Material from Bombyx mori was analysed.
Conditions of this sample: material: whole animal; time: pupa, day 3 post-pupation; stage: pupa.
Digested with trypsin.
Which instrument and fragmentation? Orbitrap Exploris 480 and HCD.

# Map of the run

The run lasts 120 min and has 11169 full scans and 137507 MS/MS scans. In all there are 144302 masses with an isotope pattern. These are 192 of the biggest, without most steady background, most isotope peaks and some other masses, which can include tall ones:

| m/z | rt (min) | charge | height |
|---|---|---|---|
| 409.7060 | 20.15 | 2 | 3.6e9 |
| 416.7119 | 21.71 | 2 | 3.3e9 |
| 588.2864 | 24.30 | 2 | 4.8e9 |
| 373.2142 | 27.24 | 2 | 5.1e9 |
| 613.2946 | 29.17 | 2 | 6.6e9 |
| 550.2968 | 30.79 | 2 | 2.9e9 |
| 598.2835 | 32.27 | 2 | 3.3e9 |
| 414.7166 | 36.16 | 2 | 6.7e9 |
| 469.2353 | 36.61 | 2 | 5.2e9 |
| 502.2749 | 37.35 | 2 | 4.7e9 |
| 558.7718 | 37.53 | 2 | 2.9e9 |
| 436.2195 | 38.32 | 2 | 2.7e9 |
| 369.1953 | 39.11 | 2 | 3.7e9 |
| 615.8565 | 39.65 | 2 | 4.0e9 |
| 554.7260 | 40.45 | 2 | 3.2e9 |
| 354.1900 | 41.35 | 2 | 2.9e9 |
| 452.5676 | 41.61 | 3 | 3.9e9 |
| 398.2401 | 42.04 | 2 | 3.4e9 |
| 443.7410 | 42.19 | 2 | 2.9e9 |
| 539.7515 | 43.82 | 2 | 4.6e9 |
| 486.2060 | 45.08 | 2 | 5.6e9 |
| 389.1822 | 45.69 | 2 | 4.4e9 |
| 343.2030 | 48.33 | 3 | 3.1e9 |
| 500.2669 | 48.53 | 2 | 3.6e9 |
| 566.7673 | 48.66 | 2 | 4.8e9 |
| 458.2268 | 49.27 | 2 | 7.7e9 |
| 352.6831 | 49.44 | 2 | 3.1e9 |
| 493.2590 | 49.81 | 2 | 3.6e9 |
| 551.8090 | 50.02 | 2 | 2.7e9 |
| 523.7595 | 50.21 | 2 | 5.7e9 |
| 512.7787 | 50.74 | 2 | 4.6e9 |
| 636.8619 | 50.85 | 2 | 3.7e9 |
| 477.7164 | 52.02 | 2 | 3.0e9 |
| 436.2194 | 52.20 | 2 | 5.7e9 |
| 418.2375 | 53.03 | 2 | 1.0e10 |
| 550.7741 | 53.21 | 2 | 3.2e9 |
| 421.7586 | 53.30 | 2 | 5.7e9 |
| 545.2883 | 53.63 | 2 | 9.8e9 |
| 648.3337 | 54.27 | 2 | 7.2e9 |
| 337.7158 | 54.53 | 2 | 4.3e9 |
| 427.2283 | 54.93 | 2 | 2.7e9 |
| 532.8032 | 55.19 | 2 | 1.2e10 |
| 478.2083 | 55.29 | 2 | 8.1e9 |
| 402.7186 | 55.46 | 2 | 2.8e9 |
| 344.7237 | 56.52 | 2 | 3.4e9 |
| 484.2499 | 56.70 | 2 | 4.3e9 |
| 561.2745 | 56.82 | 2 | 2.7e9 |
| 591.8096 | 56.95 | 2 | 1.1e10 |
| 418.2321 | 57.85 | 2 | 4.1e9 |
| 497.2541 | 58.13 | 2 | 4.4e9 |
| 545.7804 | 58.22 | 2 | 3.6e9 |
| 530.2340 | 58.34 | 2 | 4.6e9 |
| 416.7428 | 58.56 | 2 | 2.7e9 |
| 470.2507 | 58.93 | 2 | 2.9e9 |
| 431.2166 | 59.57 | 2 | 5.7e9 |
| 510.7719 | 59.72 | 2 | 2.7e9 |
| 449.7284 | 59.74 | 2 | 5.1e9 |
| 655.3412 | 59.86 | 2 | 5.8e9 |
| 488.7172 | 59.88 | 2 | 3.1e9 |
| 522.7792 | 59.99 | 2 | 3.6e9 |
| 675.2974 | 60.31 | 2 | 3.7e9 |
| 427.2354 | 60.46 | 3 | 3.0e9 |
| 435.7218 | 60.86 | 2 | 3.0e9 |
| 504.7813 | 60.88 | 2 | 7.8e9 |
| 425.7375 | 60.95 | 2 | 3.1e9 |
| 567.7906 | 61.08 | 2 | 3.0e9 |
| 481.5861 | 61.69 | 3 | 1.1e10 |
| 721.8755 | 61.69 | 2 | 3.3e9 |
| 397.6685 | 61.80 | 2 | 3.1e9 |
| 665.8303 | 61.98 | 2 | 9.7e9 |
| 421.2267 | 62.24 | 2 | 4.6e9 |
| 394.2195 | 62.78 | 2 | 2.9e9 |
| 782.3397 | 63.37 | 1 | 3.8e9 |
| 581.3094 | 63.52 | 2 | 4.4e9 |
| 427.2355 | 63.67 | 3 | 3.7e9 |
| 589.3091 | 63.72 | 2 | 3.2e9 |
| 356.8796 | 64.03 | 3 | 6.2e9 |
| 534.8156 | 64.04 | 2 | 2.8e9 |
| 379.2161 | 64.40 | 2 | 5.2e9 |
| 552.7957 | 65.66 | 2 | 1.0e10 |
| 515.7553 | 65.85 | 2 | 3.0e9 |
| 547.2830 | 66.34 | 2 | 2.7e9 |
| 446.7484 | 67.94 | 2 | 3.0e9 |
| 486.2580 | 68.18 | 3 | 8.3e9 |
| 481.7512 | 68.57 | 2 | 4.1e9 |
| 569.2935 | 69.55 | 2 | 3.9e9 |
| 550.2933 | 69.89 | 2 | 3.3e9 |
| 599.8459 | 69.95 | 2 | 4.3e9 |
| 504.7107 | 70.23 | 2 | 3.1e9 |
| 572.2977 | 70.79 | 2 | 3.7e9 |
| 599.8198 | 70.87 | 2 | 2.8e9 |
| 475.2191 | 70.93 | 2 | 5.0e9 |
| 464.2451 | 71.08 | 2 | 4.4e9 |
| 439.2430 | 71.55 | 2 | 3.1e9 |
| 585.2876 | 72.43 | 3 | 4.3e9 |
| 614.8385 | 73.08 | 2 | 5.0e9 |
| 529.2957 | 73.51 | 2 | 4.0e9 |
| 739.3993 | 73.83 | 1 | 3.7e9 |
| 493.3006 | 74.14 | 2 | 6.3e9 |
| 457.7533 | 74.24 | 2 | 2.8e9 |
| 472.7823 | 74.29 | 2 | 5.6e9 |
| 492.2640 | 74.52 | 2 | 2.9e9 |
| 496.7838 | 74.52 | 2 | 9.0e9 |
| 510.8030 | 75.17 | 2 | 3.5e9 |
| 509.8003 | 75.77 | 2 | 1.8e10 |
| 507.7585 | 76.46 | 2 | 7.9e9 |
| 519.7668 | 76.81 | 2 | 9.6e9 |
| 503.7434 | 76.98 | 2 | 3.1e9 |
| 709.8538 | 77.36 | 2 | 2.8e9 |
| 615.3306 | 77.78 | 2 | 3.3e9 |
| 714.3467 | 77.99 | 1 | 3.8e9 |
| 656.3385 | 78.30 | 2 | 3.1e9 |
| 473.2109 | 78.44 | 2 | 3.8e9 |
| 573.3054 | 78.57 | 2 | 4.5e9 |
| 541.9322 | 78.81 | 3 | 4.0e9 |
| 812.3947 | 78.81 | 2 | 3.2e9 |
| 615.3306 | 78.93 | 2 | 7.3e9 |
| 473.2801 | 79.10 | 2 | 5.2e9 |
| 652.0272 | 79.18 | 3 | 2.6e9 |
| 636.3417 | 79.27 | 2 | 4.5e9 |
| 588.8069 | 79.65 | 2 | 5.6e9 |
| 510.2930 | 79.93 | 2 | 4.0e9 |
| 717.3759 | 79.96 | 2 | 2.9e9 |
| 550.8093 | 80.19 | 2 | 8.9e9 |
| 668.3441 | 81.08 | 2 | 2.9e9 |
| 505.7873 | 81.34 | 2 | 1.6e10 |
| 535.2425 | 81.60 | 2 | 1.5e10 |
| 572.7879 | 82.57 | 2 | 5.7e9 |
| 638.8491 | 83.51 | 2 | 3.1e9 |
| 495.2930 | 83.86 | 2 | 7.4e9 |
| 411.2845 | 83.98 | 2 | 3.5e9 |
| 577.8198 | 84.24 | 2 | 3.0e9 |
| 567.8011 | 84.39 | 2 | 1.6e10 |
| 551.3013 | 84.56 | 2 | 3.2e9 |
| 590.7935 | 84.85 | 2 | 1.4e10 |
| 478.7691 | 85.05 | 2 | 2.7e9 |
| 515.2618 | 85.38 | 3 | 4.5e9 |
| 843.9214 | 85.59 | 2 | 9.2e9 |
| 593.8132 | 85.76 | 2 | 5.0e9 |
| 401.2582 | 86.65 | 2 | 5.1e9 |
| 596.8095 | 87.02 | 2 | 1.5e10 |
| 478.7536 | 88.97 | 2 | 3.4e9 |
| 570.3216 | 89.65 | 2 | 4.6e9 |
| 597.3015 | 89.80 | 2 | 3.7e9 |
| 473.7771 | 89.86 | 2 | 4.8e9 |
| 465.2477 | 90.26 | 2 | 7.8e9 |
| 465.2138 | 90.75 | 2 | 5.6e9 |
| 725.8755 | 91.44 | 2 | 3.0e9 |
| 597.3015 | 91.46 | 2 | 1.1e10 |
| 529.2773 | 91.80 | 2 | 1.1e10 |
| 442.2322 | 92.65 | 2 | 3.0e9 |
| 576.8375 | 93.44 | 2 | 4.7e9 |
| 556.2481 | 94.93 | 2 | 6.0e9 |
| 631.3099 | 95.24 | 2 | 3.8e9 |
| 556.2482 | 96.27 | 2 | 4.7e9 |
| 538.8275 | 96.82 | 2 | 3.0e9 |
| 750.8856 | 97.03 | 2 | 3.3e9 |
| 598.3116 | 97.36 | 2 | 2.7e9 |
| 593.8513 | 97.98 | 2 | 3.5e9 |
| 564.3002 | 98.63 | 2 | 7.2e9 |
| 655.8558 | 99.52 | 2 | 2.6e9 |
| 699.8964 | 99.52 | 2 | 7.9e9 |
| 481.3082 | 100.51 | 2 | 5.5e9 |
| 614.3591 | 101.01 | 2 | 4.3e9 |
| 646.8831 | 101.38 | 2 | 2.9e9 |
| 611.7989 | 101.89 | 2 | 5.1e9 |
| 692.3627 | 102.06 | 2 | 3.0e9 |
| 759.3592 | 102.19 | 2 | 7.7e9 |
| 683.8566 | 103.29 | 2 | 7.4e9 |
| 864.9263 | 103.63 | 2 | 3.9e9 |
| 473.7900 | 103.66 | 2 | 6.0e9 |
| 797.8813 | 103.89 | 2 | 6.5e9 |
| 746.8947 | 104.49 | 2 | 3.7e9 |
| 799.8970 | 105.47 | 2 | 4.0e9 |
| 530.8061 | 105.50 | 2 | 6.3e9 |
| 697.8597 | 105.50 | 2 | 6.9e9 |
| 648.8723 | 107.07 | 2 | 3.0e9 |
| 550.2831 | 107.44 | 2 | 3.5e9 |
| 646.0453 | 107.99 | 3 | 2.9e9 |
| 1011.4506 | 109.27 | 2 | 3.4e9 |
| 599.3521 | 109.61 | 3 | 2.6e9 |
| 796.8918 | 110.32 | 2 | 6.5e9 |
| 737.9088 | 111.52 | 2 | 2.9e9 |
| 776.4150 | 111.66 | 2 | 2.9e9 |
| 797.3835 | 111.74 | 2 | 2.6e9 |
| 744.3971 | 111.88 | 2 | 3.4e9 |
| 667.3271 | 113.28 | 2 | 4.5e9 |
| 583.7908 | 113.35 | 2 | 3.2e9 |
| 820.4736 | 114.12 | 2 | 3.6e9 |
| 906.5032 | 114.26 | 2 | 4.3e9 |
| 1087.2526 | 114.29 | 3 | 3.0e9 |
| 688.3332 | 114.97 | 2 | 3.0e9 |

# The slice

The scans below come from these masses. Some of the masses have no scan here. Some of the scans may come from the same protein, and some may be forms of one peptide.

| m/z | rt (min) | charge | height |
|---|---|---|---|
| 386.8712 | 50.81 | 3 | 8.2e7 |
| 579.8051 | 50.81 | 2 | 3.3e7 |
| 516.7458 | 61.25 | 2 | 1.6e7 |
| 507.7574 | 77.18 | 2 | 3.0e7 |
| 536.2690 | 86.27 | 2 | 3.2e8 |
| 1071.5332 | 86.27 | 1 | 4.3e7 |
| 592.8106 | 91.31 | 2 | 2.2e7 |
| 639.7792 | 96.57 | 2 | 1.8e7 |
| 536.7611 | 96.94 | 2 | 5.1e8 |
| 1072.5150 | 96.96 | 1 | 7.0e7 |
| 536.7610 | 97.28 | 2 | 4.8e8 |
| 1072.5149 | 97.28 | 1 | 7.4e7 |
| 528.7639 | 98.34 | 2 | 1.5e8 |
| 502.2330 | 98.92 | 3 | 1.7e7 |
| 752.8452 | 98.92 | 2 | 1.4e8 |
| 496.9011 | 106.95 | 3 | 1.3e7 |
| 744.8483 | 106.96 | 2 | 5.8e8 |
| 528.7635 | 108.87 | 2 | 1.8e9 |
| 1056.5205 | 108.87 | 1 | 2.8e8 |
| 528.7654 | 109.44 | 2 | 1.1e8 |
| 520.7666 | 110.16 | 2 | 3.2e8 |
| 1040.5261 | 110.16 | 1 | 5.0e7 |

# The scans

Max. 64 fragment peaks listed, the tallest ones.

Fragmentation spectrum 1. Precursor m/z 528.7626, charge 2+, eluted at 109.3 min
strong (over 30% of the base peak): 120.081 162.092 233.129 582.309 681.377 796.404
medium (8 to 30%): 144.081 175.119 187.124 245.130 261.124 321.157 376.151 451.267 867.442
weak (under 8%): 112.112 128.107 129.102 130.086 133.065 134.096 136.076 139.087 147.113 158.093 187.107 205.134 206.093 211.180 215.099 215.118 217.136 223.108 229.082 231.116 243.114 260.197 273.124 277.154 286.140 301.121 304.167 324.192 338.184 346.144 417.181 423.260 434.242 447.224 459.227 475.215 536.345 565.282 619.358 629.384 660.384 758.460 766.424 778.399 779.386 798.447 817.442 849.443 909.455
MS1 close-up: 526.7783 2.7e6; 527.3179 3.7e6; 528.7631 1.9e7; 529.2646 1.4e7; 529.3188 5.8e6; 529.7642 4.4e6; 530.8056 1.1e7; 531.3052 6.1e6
Top candidate: [Acetyl]-FADVMIYR
Match confidence: very likely, 85%
Peak labels: y_1+ = 175.119 | y_2+ = 338.184 | y_3+ = 451.267 | y_4+ = 582.309 | y_5+ = 681.377 | y_6+ = 796.404 | y_7+ = 867.442 | b_2+ = 261.124 | b_3+ = 376.151 | y_1-NH3+ = 158.093 | y_2-NH3+ = 321.157 | y_3-NH3+ = 434.242 | y_4-NH3+ = 565.282 | y_6-H2O+ = 778.399 | b_2-H2O+ = 243.114 | a_1+ = 162.092 | a_2+ = 233.129 | internal-VM = 231.116 | internal-IY = 277.154 | internal-ADV = 286.140 | internal-DVM = 346.144 | internal-ADVM = 417.181 | internal-DVMI = 459.227 | F immonium = 120.081 | Y immonium = 136.076

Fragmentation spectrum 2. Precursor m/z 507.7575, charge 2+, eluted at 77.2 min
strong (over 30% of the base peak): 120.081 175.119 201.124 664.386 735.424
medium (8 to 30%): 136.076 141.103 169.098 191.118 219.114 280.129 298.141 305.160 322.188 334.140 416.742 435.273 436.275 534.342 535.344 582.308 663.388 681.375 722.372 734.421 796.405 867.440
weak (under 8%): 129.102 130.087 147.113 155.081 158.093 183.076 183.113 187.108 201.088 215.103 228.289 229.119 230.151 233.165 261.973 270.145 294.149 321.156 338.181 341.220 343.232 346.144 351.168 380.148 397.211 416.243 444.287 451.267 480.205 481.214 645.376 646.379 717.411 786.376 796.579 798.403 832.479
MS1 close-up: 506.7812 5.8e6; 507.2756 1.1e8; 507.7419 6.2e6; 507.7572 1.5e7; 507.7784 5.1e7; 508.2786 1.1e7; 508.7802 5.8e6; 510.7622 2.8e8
Against scan 1, this peptide measures about 42.01 Da lighter. Shared peaks include that scan's y_1+, y_2+, y_3+, y_4+, y_5+, y_6+ and y_7+. Moved by the same mass: that scan's b_2+ to 219.114, b_3+ to 334.140.
Top candidate: FADVMIYR
Match confidence: near certain, 99%
Peak labels: y_1+ = 175.119 | y_2+ = 338.181 | y_3+ = 451.267 | y_4+ = 582.308 | y_5+ = 681.375 | y_6+ = 796.405 | y_7+ = 867.440 | b_2+ = 219.114 | b_3+ = 334.140 | y_1-NH3+ = 158.093 | y_2-NH3+ = 321.156 | a_2+ = 191.118 | internal-DVM = 346.144 | F immonium = 120.081 | Y immonium = 136.076

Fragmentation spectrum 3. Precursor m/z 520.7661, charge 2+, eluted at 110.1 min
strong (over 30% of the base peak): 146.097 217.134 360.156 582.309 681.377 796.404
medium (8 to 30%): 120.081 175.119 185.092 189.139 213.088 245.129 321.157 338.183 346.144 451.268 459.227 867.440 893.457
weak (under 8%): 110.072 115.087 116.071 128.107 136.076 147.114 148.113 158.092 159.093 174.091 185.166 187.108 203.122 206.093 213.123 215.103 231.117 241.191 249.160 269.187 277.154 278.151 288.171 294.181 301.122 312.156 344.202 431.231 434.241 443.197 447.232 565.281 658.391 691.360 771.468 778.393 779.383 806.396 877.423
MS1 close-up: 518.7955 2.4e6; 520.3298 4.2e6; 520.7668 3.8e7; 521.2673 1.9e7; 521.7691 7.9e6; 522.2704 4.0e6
Relative to scan 2, the neutral mass is about 26.02 Da heavier. The peaks in common include scan 2's y_1+, y_2+, y_3+, y_4+, y_5+, y_6+ and y_7+. Shifted by that mass: that scan's b_2+ to 245.129, b_3+ to 360.156.
Top candidate: [Delta:H(2)C(2)]-FADVMIYR
Match confidence: very likely, 85%
Peak labels: y_1+ = 175.119 | y_2+ = 338.183 | y_3+ = 451.268 | y_4+ = 582.309 | y_5+ = 681.377 | y_6+ = 796.404 | y_7+ = 867.440 | b_1+ = 174.091 | b_2+ = 245.129 | b_3+ = 360.156 | b_4+ = 459.227 | y_1-NH3+ = 158.092 | y_2-NH3+ = 321.157 | y_3-NH3+ = 434.241 | y_4-NH3+ = 565.281 | y_6-H2O+ = 778.393 | y_6-NH3+ = 779.383 | a_1+ = 146.097 | a_2+ = 217.134 | a_4+ = 431.231 | internal-DV-CO = 187.108 | internal-VM-CO = 203.122 | internal-DV = 215.103 | internal-VM = 231.117 | internal-IY-CO = 249.160 | internal-IY = 277.154 | internal-VMI = 344.202 | internal-DVM = 346.144 | F immonium = 120.081 | Y immonium = 136.076

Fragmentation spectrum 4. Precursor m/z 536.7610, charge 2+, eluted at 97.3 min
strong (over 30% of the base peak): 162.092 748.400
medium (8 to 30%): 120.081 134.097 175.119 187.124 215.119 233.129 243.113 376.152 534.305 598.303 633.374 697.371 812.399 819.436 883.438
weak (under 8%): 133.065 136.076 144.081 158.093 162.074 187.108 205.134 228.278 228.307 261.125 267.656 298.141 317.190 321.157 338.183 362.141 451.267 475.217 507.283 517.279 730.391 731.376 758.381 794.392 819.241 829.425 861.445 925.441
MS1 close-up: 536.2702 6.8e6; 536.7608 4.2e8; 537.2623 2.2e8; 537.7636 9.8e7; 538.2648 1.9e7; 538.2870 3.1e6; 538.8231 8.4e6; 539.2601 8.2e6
Relative to scan 1, this peptide measures about 16.00 Da heavier. The peaks in common include that scan's b_2+, b_3+, y_1+, y_2+ and y_3+. Shifted by that mass: scan 1's y_4+ to 598.303, y_5+ to 697.371, y_6+ to 812.399, y_7+ to 883.438.
Top candidate: [Acetyl]-FADVM[Oxidation]IYR
Match confidence: very likely, 85%
Peak labels: y_1+ = 175.119 | y_2+ = 338.183 | y_3+ = 451.267 | y_4+ = 598.303 | y_5+ = 697.371 | y_6+ = 812.399 | y_7+ = 883.438 | b_2+ = 261.125 | b_3+ = 376.152 | b_4+ = 475.217 | y_1-NH3+ = 158.093 | y_2-NH3+ = 321.157 | y_4-CH4SO+ = 534.305 | y_5-CH4SO+ = 633.374 | y_6-CH4SO+ = 748.400 | y_6-H2O+ = 794.392 | y_7-CH4SO+ = 819.436 | b_2-H2O+ = 243.113 | a_1+ = 162.092 | a_2+ = 233.129 | internal-DVM[Oxidation] = 362.141 | F immonium = 120.081 | Y immonium = 136.076

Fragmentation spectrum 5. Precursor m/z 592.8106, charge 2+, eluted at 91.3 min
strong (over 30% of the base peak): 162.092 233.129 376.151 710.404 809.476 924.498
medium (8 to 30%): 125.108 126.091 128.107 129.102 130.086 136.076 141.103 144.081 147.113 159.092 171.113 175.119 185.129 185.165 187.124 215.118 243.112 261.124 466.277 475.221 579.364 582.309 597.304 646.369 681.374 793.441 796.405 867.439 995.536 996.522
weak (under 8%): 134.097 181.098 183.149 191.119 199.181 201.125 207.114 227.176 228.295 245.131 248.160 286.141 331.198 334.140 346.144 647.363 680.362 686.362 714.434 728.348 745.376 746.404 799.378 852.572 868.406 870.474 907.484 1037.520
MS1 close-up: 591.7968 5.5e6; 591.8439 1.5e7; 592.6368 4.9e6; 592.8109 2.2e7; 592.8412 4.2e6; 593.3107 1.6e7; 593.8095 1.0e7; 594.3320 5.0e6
Compared with scan 1, the neutral mass is about 128.10 Da heavier. The peaks in common include scan 1's b_2+ and b_3+. Shifted by that mass: scan 1's y_2+ to 466.277 (y_3+ here), y_3+ to 579.364 (y_4+ here), y_4+ to 710.404 (y_5+ here), y_5+ to 809.476 (y_6+ here), y_6+ to 924.498 (y_7+ here).
Top candidate: [Acetyl]-FADVMIYRK
Match confidence: very likely, 85%
Peak labels: y_1+ = 147.113 | y_3+ = 466.277 | y_4+ = 579.364 | y_5+ = 710.404 | y_6+ = 809.476 | y_7+ = 924.498 | y_8+ = 995.536 | b_2+ = 261.124 | b_3+ = 376.151 | b_4+ = 475.221 | y_1-H2O+ = 129.102 | y_1-NH3+ = 130.086 | b_2-H2O+ = 243.112 | a_1+ = 162.092 | a_2+ = 233.129 | internal-MI = 245.131 | internal-ADV = 286.141 | internal-DVM = 346.144 | Y immonium = 136.076

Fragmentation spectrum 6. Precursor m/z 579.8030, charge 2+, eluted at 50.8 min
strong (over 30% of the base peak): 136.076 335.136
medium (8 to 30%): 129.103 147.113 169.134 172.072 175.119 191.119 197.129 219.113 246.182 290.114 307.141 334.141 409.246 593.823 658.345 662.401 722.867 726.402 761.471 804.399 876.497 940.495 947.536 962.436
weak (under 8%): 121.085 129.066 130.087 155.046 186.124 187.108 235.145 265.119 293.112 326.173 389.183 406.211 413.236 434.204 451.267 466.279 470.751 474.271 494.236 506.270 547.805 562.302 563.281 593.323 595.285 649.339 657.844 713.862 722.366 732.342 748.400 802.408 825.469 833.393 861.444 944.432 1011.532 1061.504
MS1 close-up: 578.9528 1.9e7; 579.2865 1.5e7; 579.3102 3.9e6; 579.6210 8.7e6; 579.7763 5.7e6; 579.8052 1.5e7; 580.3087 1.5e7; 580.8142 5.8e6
Against scan 2, this peptide measures about 144.09 Da heavier. Recurring here: scan 2's b_2+ and b_3+. Shifted by that mass: that scan's y_4+ to 726.402 (y_5+ here), y_5+ to 825.469 (y_6+ here), y_6+ to 940.495 (y_7+ here), y_7+ to 1011.532 (y_8+ here).
Top candidate: FADVM[Oxidation]IYRK
Match confidence: near certain, 99%
Peak labels: y_1+ = 147.113 | y_3+ = 466.279 | y_5+ = 726.402 | y_6+ = 825.469 | y_6++ = 413.236 | y_7+ = 940.495 | y_7++ = 470.751 | y_8+ = 1011.532 | y_8++ = 506.270 | b_2+ = 219.113 | b_3+ = 334.141 | y_1-H2O+ = 129.103 | y_1-NH3+ = 130.087 | y_5-CH4SO+ = 662.401 | y_6-CH4SO+ = 761.471 | y_7-CH4SO+ = 876.497 | y_8-CH4SO+ = 947.536 | y_8-CH4SO++ = 474.271 | a_2+ = 191.119 | prec-CH4SO++ = 547.805 | Y immonium = 136.076

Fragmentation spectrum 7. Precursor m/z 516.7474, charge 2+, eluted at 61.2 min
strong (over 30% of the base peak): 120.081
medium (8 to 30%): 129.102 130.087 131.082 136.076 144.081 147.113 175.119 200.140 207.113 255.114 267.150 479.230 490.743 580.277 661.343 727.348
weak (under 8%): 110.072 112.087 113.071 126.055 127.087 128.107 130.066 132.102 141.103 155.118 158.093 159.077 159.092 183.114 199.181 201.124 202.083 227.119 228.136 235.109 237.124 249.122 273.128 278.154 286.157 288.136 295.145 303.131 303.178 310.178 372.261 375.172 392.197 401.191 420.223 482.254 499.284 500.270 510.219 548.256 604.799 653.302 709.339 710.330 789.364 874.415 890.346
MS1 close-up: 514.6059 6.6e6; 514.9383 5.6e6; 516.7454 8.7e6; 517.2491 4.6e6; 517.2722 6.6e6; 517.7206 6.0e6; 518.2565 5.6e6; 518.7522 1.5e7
Top candidate: ASFFTSNMK
Match confidence: near certain, 99%
Peak labels: y_1+ = 147.113 | y_2+ = 278.154 | y_3+ = 392.197 | y_4+ = 479.230 | y_5+ = 580.277 | y_6+ = 727.348 | y_7+ = 874.415 | b_2+ = 159.077 | y_1-H2O+ = 129.102 | y_1-NH3+ = 130.087 | y_3-NH3+ = 375.172 | y_6-H2O+ = 709.339 | b_3-H2O+ = 288.136 | a_2+ = 131.082 | internal-SN = 202.083 | internal-SF-CO = 207.113 | internal-SF = 235.109 | internal-FT = 249.122 | internal-FF-CO = 267.150 | internal-FF = 295.145 | internal-TSN = 303.131 | F immonium = 120.081

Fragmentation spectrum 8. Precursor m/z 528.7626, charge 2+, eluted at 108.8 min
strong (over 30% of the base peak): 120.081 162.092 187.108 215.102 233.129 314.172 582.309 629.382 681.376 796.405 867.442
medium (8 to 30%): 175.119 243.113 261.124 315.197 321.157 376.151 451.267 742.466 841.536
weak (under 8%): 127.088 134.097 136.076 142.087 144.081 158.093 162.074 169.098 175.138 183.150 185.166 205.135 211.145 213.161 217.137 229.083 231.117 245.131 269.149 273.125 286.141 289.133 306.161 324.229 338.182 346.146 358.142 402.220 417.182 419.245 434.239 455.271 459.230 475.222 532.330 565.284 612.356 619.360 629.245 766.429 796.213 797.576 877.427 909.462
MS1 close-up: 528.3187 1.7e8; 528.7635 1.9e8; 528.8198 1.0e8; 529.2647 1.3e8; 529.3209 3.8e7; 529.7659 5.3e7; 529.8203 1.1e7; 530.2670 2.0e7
Same precursor as scan 1. Recurring here: scan 1's b_3+, y_1+, y_2+, y_3+, y_4+, y_5+, y_6+ and y_7+.
Top candidate: [Acetyl]-FADVMIYR
Match confidence: very likely, 85%
Peak labels: y_1+ = 175.119 | y_2+ = 338.182 | y_3+ = 451.267 | y_4+ = 582.309 | y_5+ = 681.376 | y_6+ = 796.405 | y_7+ = 867.442 | b_2+ = 261.124 | b_3+ = 376.151 | b_4+ = 475.222 | y_1-NH3+ = 158.093 | y_2-NH3+ = 321.157 | y_3-NH3+ = 434.239 | y_4-NH3+ = 565.284 | b_2-H2O+ = 243.113 | b_3-H2O+ = 358.142 | a_1+ = 162.092 | a_2+ = 233.129 | internal-DV-CO = 187.108 | internal-DV = 215.102 | internal-MI-CO = 217.137 | internal-VM = 231.117 | internal-MI = 245.131 | internal-ADV = 286.141 | internal-DVM = 346.146 | internal-ADVM = 417.182 | internal-DVMI = 459.230 | F immonium = 120.081 | Y immonium = 136.076

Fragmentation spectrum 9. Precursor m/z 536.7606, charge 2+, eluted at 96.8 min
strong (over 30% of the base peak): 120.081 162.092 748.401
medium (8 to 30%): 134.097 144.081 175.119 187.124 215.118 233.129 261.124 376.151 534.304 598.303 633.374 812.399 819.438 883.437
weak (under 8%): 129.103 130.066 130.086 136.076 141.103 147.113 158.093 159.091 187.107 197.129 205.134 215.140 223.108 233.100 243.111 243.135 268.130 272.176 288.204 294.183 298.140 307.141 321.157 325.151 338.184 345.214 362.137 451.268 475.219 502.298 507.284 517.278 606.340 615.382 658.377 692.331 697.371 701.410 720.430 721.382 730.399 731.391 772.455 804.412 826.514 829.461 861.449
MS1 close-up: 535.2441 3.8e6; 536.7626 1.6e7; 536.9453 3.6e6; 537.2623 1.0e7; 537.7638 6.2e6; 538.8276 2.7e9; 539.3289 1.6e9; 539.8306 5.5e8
Same precursor as scan 4. Shared peaks include that scan's b_4+, y_1+, y_2+, y_3+, y_4+, y_5+, y_6+ and y_7+.
Top candidate: [Acetyl]-FADVM[Oxidation]IYR
Match confidence: very likely, 90%
Peak labels: y_1+ = 175.119 | y_2+ = 338.184 | y_3+ = 451.268 | y_4+ = 598.303 | y_5+ = 697.371 | y_6+ = 812.399 | y_7+ = 883.437 | b_2+ = 261.124 | b_3+ = 376.151 | b_4+ = 475.219 | y_1-NH3+ = 158.093 | y_2-NH3+ = 321.157 | y_4-CH4SO+ = 534.304 | y_5-CH4SO+ = 633.374 | y_6-CH4SO+ = 748.401 | y_7-CH4SO+ = 819.438 | b_2-H2O+ = 243.111 | a_1+ = 162.092 | a_2+ = 233.129 | internal-DVM[Oxidation] = 362.137 | F immonium = 120.081 | Y immonium = 136.076

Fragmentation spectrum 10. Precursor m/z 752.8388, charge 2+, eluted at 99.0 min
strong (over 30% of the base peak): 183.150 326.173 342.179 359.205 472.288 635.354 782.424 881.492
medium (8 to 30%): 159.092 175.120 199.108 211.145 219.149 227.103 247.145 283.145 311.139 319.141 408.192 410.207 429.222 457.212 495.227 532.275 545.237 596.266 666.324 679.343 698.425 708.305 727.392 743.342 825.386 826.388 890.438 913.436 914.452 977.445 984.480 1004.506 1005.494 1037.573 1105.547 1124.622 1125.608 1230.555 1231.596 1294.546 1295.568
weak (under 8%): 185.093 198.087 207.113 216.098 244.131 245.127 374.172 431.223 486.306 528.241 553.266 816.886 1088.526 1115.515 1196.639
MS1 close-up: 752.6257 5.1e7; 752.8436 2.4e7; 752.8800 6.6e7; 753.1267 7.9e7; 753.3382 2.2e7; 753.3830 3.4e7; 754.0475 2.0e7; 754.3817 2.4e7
Top candidate: PIDMASFFTSNM[Oxidation]K
Match confidence: very likely, 90%
Peak labels: y_3+ = 408.192 | y_4+ = 495.227 | y_5+ = 596.266 | y_6+ = 743.342 | y_8+ = 977.445 | y_11+ = 1294.546 | b_2+ = 211.145 | b_3+ = 326.173 | b_4+ = 457.212 | b_5+ = 528.241 | y_4-CH4SO+ = 431.223 | y_5-CH4SO+ = 532.275 | y_6-CH4SO+ = 679.343 | y_9-CH4SO+ = 984.480 | y_10-CH4SO+ = 1115.515 | y_11-CH4SO+ = 1230.555 | a_2+ = 183.150

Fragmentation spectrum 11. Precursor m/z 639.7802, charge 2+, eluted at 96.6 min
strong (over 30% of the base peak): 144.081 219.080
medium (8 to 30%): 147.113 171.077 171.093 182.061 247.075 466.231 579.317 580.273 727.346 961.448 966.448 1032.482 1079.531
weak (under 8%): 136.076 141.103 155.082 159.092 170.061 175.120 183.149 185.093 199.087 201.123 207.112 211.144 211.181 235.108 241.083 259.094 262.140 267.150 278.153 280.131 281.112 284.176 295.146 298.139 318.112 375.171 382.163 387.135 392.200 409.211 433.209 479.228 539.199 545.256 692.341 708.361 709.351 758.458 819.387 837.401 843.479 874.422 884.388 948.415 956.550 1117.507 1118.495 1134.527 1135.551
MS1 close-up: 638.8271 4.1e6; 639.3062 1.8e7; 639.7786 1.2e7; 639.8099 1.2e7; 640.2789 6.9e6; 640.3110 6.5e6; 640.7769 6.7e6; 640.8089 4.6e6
Relative to scan 7, this peptide measures about 246.07 Da heavier. Shared peaks include that scan's y_1+, y_2+, y_3+, y_4+, y_5+, y_6+ and y_7+.
Top candidate: DMASFFTSNMK
Match confidence: near certain, 99%
Peak labels: y_1+ = 147.113 | y_2+ = 278.153 | y_3+ = 392.200 | y_4+ = 479.228 | y_5+ = 580.273 | y_6+ = 727.346 | y_7+ = 874.422 | y_8+ = 961.448 | y_9+ = 1032.482 | b_2+ = 247.075 | b_3+ = 318.112 | y_3-NH3+ = 375.171 | b_4-H2O+ = 387.135 | a_2+ = 219.080

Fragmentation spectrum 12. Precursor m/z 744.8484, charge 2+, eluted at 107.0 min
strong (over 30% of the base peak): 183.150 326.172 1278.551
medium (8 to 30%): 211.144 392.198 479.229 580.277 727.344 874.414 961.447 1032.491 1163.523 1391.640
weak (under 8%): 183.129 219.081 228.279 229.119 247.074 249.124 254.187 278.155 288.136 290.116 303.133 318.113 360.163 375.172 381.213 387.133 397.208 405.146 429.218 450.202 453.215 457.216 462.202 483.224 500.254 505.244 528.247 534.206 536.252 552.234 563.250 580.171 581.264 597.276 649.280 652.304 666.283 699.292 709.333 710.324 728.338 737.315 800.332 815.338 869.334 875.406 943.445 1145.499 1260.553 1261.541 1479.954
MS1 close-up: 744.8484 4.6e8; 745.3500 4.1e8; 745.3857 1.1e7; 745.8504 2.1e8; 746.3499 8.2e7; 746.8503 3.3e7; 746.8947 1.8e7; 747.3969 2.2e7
Relative to scan 10, this peptide measures about 15.98 Da lighter. Shared peaks include scan 10's b_2+, b_3+, b_4+ and b_5+. Moved by the same mass: that scan's y_5+ to 580.277, y_6+ to 727.344, y_8+ to 961.447, y_11+ to 1278.551.
Top candidate: PIDMASFFTSNMK
Match confidence: near certain, 99%
Peak labels: y_2+ = 278.155 | y_3+ = 392.198 | y_4+ = 479.229 | y_5+ = 580.277 | y_6+ = 727.344 | y_7+ = 874.414 | y_8+ = 961.447 | y_9+ = 1032.491 | y_10+ = 1163.523 | y_11+ = 1278.551 | y_12+ = 1391.640 | b_2+ = 211.144 | b_3+ = 326.172 | b_4+ = 457.216 | b_5+ = 528.247 | y_3-NH3+ = 375.172 | y_4-NH3+ = 462.202 | y_5-NH3+ = 563.250 | y_6-H2O+ = 709.333 | y_6-NH3+ = 710.324 | y_8-H2O+ = 943.445 | b_6-H2O+ = 597.276 | a_2+ = 183.150 | a_4+ = 429.218 | a_5+ = 500.254 | internal-DM-CO = 219.081 | internal-ID = 229.119 | internal-DM = 247.074 | internal-FT = 249.124 | internal-MAS = 290.116 | internal-TSN = 303.133 | internal-DMA = 318.113 | internal-DMAS = 405.146 | internal-FTSN = 450.202 | internal-ASFF = 453.215 | internal-SFFT = 483.224

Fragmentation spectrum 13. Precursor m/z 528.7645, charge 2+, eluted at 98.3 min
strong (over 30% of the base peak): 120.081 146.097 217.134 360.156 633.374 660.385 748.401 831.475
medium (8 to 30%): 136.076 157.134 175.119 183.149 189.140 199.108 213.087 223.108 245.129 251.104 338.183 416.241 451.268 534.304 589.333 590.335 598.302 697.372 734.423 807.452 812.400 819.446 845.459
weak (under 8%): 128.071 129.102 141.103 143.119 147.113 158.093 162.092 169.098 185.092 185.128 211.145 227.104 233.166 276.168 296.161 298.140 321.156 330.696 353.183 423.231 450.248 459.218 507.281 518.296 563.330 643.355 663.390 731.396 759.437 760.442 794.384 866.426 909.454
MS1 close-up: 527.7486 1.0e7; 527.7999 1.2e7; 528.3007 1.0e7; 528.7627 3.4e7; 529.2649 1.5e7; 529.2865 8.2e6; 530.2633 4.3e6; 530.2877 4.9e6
Against scan 3, this peptide measures about 16.00 Da heavier. The peaks in common include that scan's b_2+, b_3+, y_1+, y_2+ and y_3+. Shifted by that mass: that scan's y_4+ to 598.302, y_5+ to 697.372, y_6+ to 812.400.
Top candidate: [Delta:H(2)C(2)]-FADVM[Oxidation]IYR
Match confidence: likely, 75%
Peak labels: y_1+ = 175.119 | y_2+ = 338.183 | y_3+ = 451.268 | y_4+ = 598.302 | y_5+ = 697.372 | y_6+ = 812.400 | b_2+ = 245.129 | b_3+ = 360.156 | y_1-NH3+ = 158.093 | y_2-NH3+ = 321.156 | y_4-CH4SO+ = 534.304 | y_5-CH4SO+ = 633.374 | y_6-CH4SO+ = 748.401 | y_6-H2O+ = 794.384 | a_1+ = 146.097 | a_2+ = 217.134 | F immonium = 120.081 | Y immonium = 136.076

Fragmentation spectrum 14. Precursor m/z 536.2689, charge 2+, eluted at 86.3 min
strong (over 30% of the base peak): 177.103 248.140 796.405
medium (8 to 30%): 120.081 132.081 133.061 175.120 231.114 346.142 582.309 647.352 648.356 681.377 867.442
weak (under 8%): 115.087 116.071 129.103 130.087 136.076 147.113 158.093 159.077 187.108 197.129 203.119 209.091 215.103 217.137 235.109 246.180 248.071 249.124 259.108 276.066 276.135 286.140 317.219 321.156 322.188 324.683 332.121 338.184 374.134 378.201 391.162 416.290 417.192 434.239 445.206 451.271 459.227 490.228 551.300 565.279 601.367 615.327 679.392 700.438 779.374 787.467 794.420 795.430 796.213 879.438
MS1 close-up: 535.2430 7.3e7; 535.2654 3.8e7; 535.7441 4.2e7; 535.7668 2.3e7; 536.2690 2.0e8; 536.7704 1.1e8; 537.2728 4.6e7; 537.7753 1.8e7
Against scan 2, this peptide measures about 57.02 Da heavier. Shared peaks include scan 2's y_1+, y_2+, y_3+, y_4+, y_5+, y_6+ and y_7+. Moved by the same mass: that scan's b_2+ to 276.135, b_3+ to 391.162.
Top candidate: [Carbamidomethyl]-FADVMIYR
Match confidence: very likely, 85%
Peak labels: y_1+ = 175.120 | y_2+ = 338.184 | y_3+ = 451.271 | y_4+ = 582.309 | y_5+ = 681.377 | y_6+ = 796.405 | y_7+ = 867.442 | b_2+ = 276.135 | b_3+ = 391.162 | b_4+ = 490.228 | y_1-NH3+ = 158.093 | y_2-NH3+ = 321.156 | y_3-NH3+ = 434.239 | y_4-NH3+ = 565.279 | y_6-NH3+ = 779.374 | a_1+ = 177.103 | a_2+ = 248.140 | internal-DV-CO = 187.108 | internal-DV = 215.103 | internal-ADV = 286.140 | internal-DVM = 346.142 | internal-DVMI = 459.227 | F immonium = 120.081 | Y immonium = 136.076

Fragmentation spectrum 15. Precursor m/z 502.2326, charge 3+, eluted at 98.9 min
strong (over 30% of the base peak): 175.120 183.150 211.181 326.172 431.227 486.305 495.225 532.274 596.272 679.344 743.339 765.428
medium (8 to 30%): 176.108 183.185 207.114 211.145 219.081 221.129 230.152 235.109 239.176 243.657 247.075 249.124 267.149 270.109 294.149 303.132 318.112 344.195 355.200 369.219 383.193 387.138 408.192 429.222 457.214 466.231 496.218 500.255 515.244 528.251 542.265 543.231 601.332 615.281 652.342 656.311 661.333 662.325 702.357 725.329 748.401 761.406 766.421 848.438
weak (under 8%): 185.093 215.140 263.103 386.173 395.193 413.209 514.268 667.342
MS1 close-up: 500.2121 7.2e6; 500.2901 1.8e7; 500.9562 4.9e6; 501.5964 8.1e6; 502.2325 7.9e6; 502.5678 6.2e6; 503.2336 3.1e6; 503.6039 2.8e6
Same neutral mass as scan 10, at another charge and at about the same time. Shared peaks include scan 10's b_2+, b_3+, b_4+, b_5+, y_3+, y_4+, y_5+ and y_6+.
Top candidate: PIDMASFFTSNM[Oxidation]K
Match confidence: near certain, 99%
Peak labels: y_2+ = 294.149 | y_3+ = 408.192 | y_4+ = 495.225 | y_5+ = 596.272 | y_6+ = 743.339 | b_2+ = 211.145 | b_3+ = 326.172 | b_4+ = 457.214 | b_5+ = 528.251 | b_6+ = 615.281 | y_2-CH4SO+ = 230.152 | y_3-CH4SO+ = 344.195 | y_4-CH4SO+ = 431.227 | y_5-CH4SO+ = 532.274 | y_6-CH4SO+ = 679.344 | y_6-H2O+ = 725.329 | a_2+ = 183.150 | a_5+ = 500.255 | internal-TSN = 303.132 | internal-DMA = 318.112

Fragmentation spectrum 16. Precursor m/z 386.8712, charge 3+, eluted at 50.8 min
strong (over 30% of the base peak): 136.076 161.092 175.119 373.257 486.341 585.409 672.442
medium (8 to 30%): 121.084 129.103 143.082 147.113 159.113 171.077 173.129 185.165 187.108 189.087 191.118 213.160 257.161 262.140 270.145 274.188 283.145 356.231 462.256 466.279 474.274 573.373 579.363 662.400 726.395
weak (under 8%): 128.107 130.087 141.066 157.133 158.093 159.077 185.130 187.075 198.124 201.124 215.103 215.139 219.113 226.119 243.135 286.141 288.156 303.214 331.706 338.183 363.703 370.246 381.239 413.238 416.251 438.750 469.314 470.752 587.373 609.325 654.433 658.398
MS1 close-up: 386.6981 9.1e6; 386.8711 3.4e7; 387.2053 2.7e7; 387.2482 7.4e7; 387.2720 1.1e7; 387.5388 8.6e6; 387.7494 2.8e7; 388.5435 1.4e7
Same neutral mass as scan 6, in a different charge state and at about the same time. Shared peaks include scan 6's b_2+, y_1+, y_3+, y_5+, y_6++ and y_7++.
Top candidate: FADVM[Oxidation]IYRK
Match confidence: very likely, 90%
Peak labels: y_1+ = 147.113 | y_2+ = 303.214 | y_3+ = 466.279 | y_4+ = 579.363 | y_5+ = 726.395 | y_5++ = 363.703 | y_6++ = 413.238 | y_7++ = 470.752 | b_2+ = 219.113 | y_1-H2O+ = 129.103 | y_1-NH3+ = 130.087 | y_5-CH4SO+ = 662.400 | y_5-CH4SO++ = 331.706 | y_6-CH4SO++ = 381.239 | y_7-CH4SO++ = 438.750 | a_2+ = 191.118 | Y immonium = 136.076

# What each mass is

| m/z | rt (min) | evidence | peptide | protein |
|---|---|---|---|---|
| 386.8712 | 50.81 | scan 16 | FADVM[Oxidation]IYRK | SP1 |
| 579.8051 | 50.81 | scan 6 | FADVM[Oxidation]IYRK | SP1 |
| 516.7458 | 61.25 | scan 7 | ASFFTSNMK | SP1 |
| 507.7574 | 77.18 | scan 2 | FADVMIYR | SP1 |
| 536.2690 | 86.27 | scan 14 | [Carbamidomethyl]-FADVMIYR | SP1 |
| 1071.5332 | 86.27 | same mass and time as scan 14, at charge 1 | [Carbamidomethyl]-FADVMIYR | SP1 |
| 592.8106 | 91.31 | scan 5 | [Acetyl]-FADVMIYRK | SP1 |
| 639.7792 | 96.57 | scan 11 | DMASFFTSNMK | SP1 |
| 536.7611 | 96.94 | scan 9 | [Acetyl]-FADVM[Oxidation]IYR | SP1 |
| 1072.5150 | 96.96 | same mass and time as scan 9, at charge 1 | [Acetyl]-FADVM[Oxidation]IYR | SP1 |
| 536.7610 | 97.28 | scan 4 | [Acetyl]-FADVM[Oxidation]IYR | SP1 |
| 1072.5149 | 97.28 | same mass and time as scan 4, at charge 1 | [Acetyl]-FADVM[Oxidation]IYR | SP1 |
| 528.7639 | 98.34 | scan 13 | [Delta:H(2)C(2)]-FADVM[Oxidation]IYR (uncertain) | SP1, if the peptide is right |
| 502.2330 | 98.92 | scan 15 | PIDMASFFTSNM[Oxidation]K | SP1 |
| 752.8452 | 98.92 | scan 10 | PIDMASFFTSNM[Oxidation]K | SP1 |
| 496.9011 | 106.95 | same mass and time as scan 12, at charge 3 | PIDMASFFTSNMK | SP1 |
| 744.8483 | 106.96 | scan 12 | PIDMASFFTSNMK | SP1 |
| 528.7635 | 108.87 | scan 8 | [Acetyl]-FADVMIYR | SP1 |
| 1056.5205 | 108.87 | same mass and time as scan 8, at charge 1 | [Acetyl]-FADVMIYR | SP1 |
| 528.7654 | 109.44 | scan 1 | [Acetyl]-FADVMIYR | SP1 |
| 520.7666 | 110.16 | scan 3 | [Delta:H(2)C(2)]-FADVMIYR | SP1 |
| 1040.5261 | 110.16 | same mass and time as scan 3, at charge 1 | [Delta:H(2)C(2)]-FADVMIYR | SP1 |

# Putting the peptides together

- Scans 1, 2, 3, 4, 5, 6, 7, 8, 9, 10, 11, 12, 14, 15 and 16: 5 peptides of Sex-specific storage-protein 1 (SP1, P09179). These scans cover residues 679-700 of its 747 residues. Scan 13 may belong here too.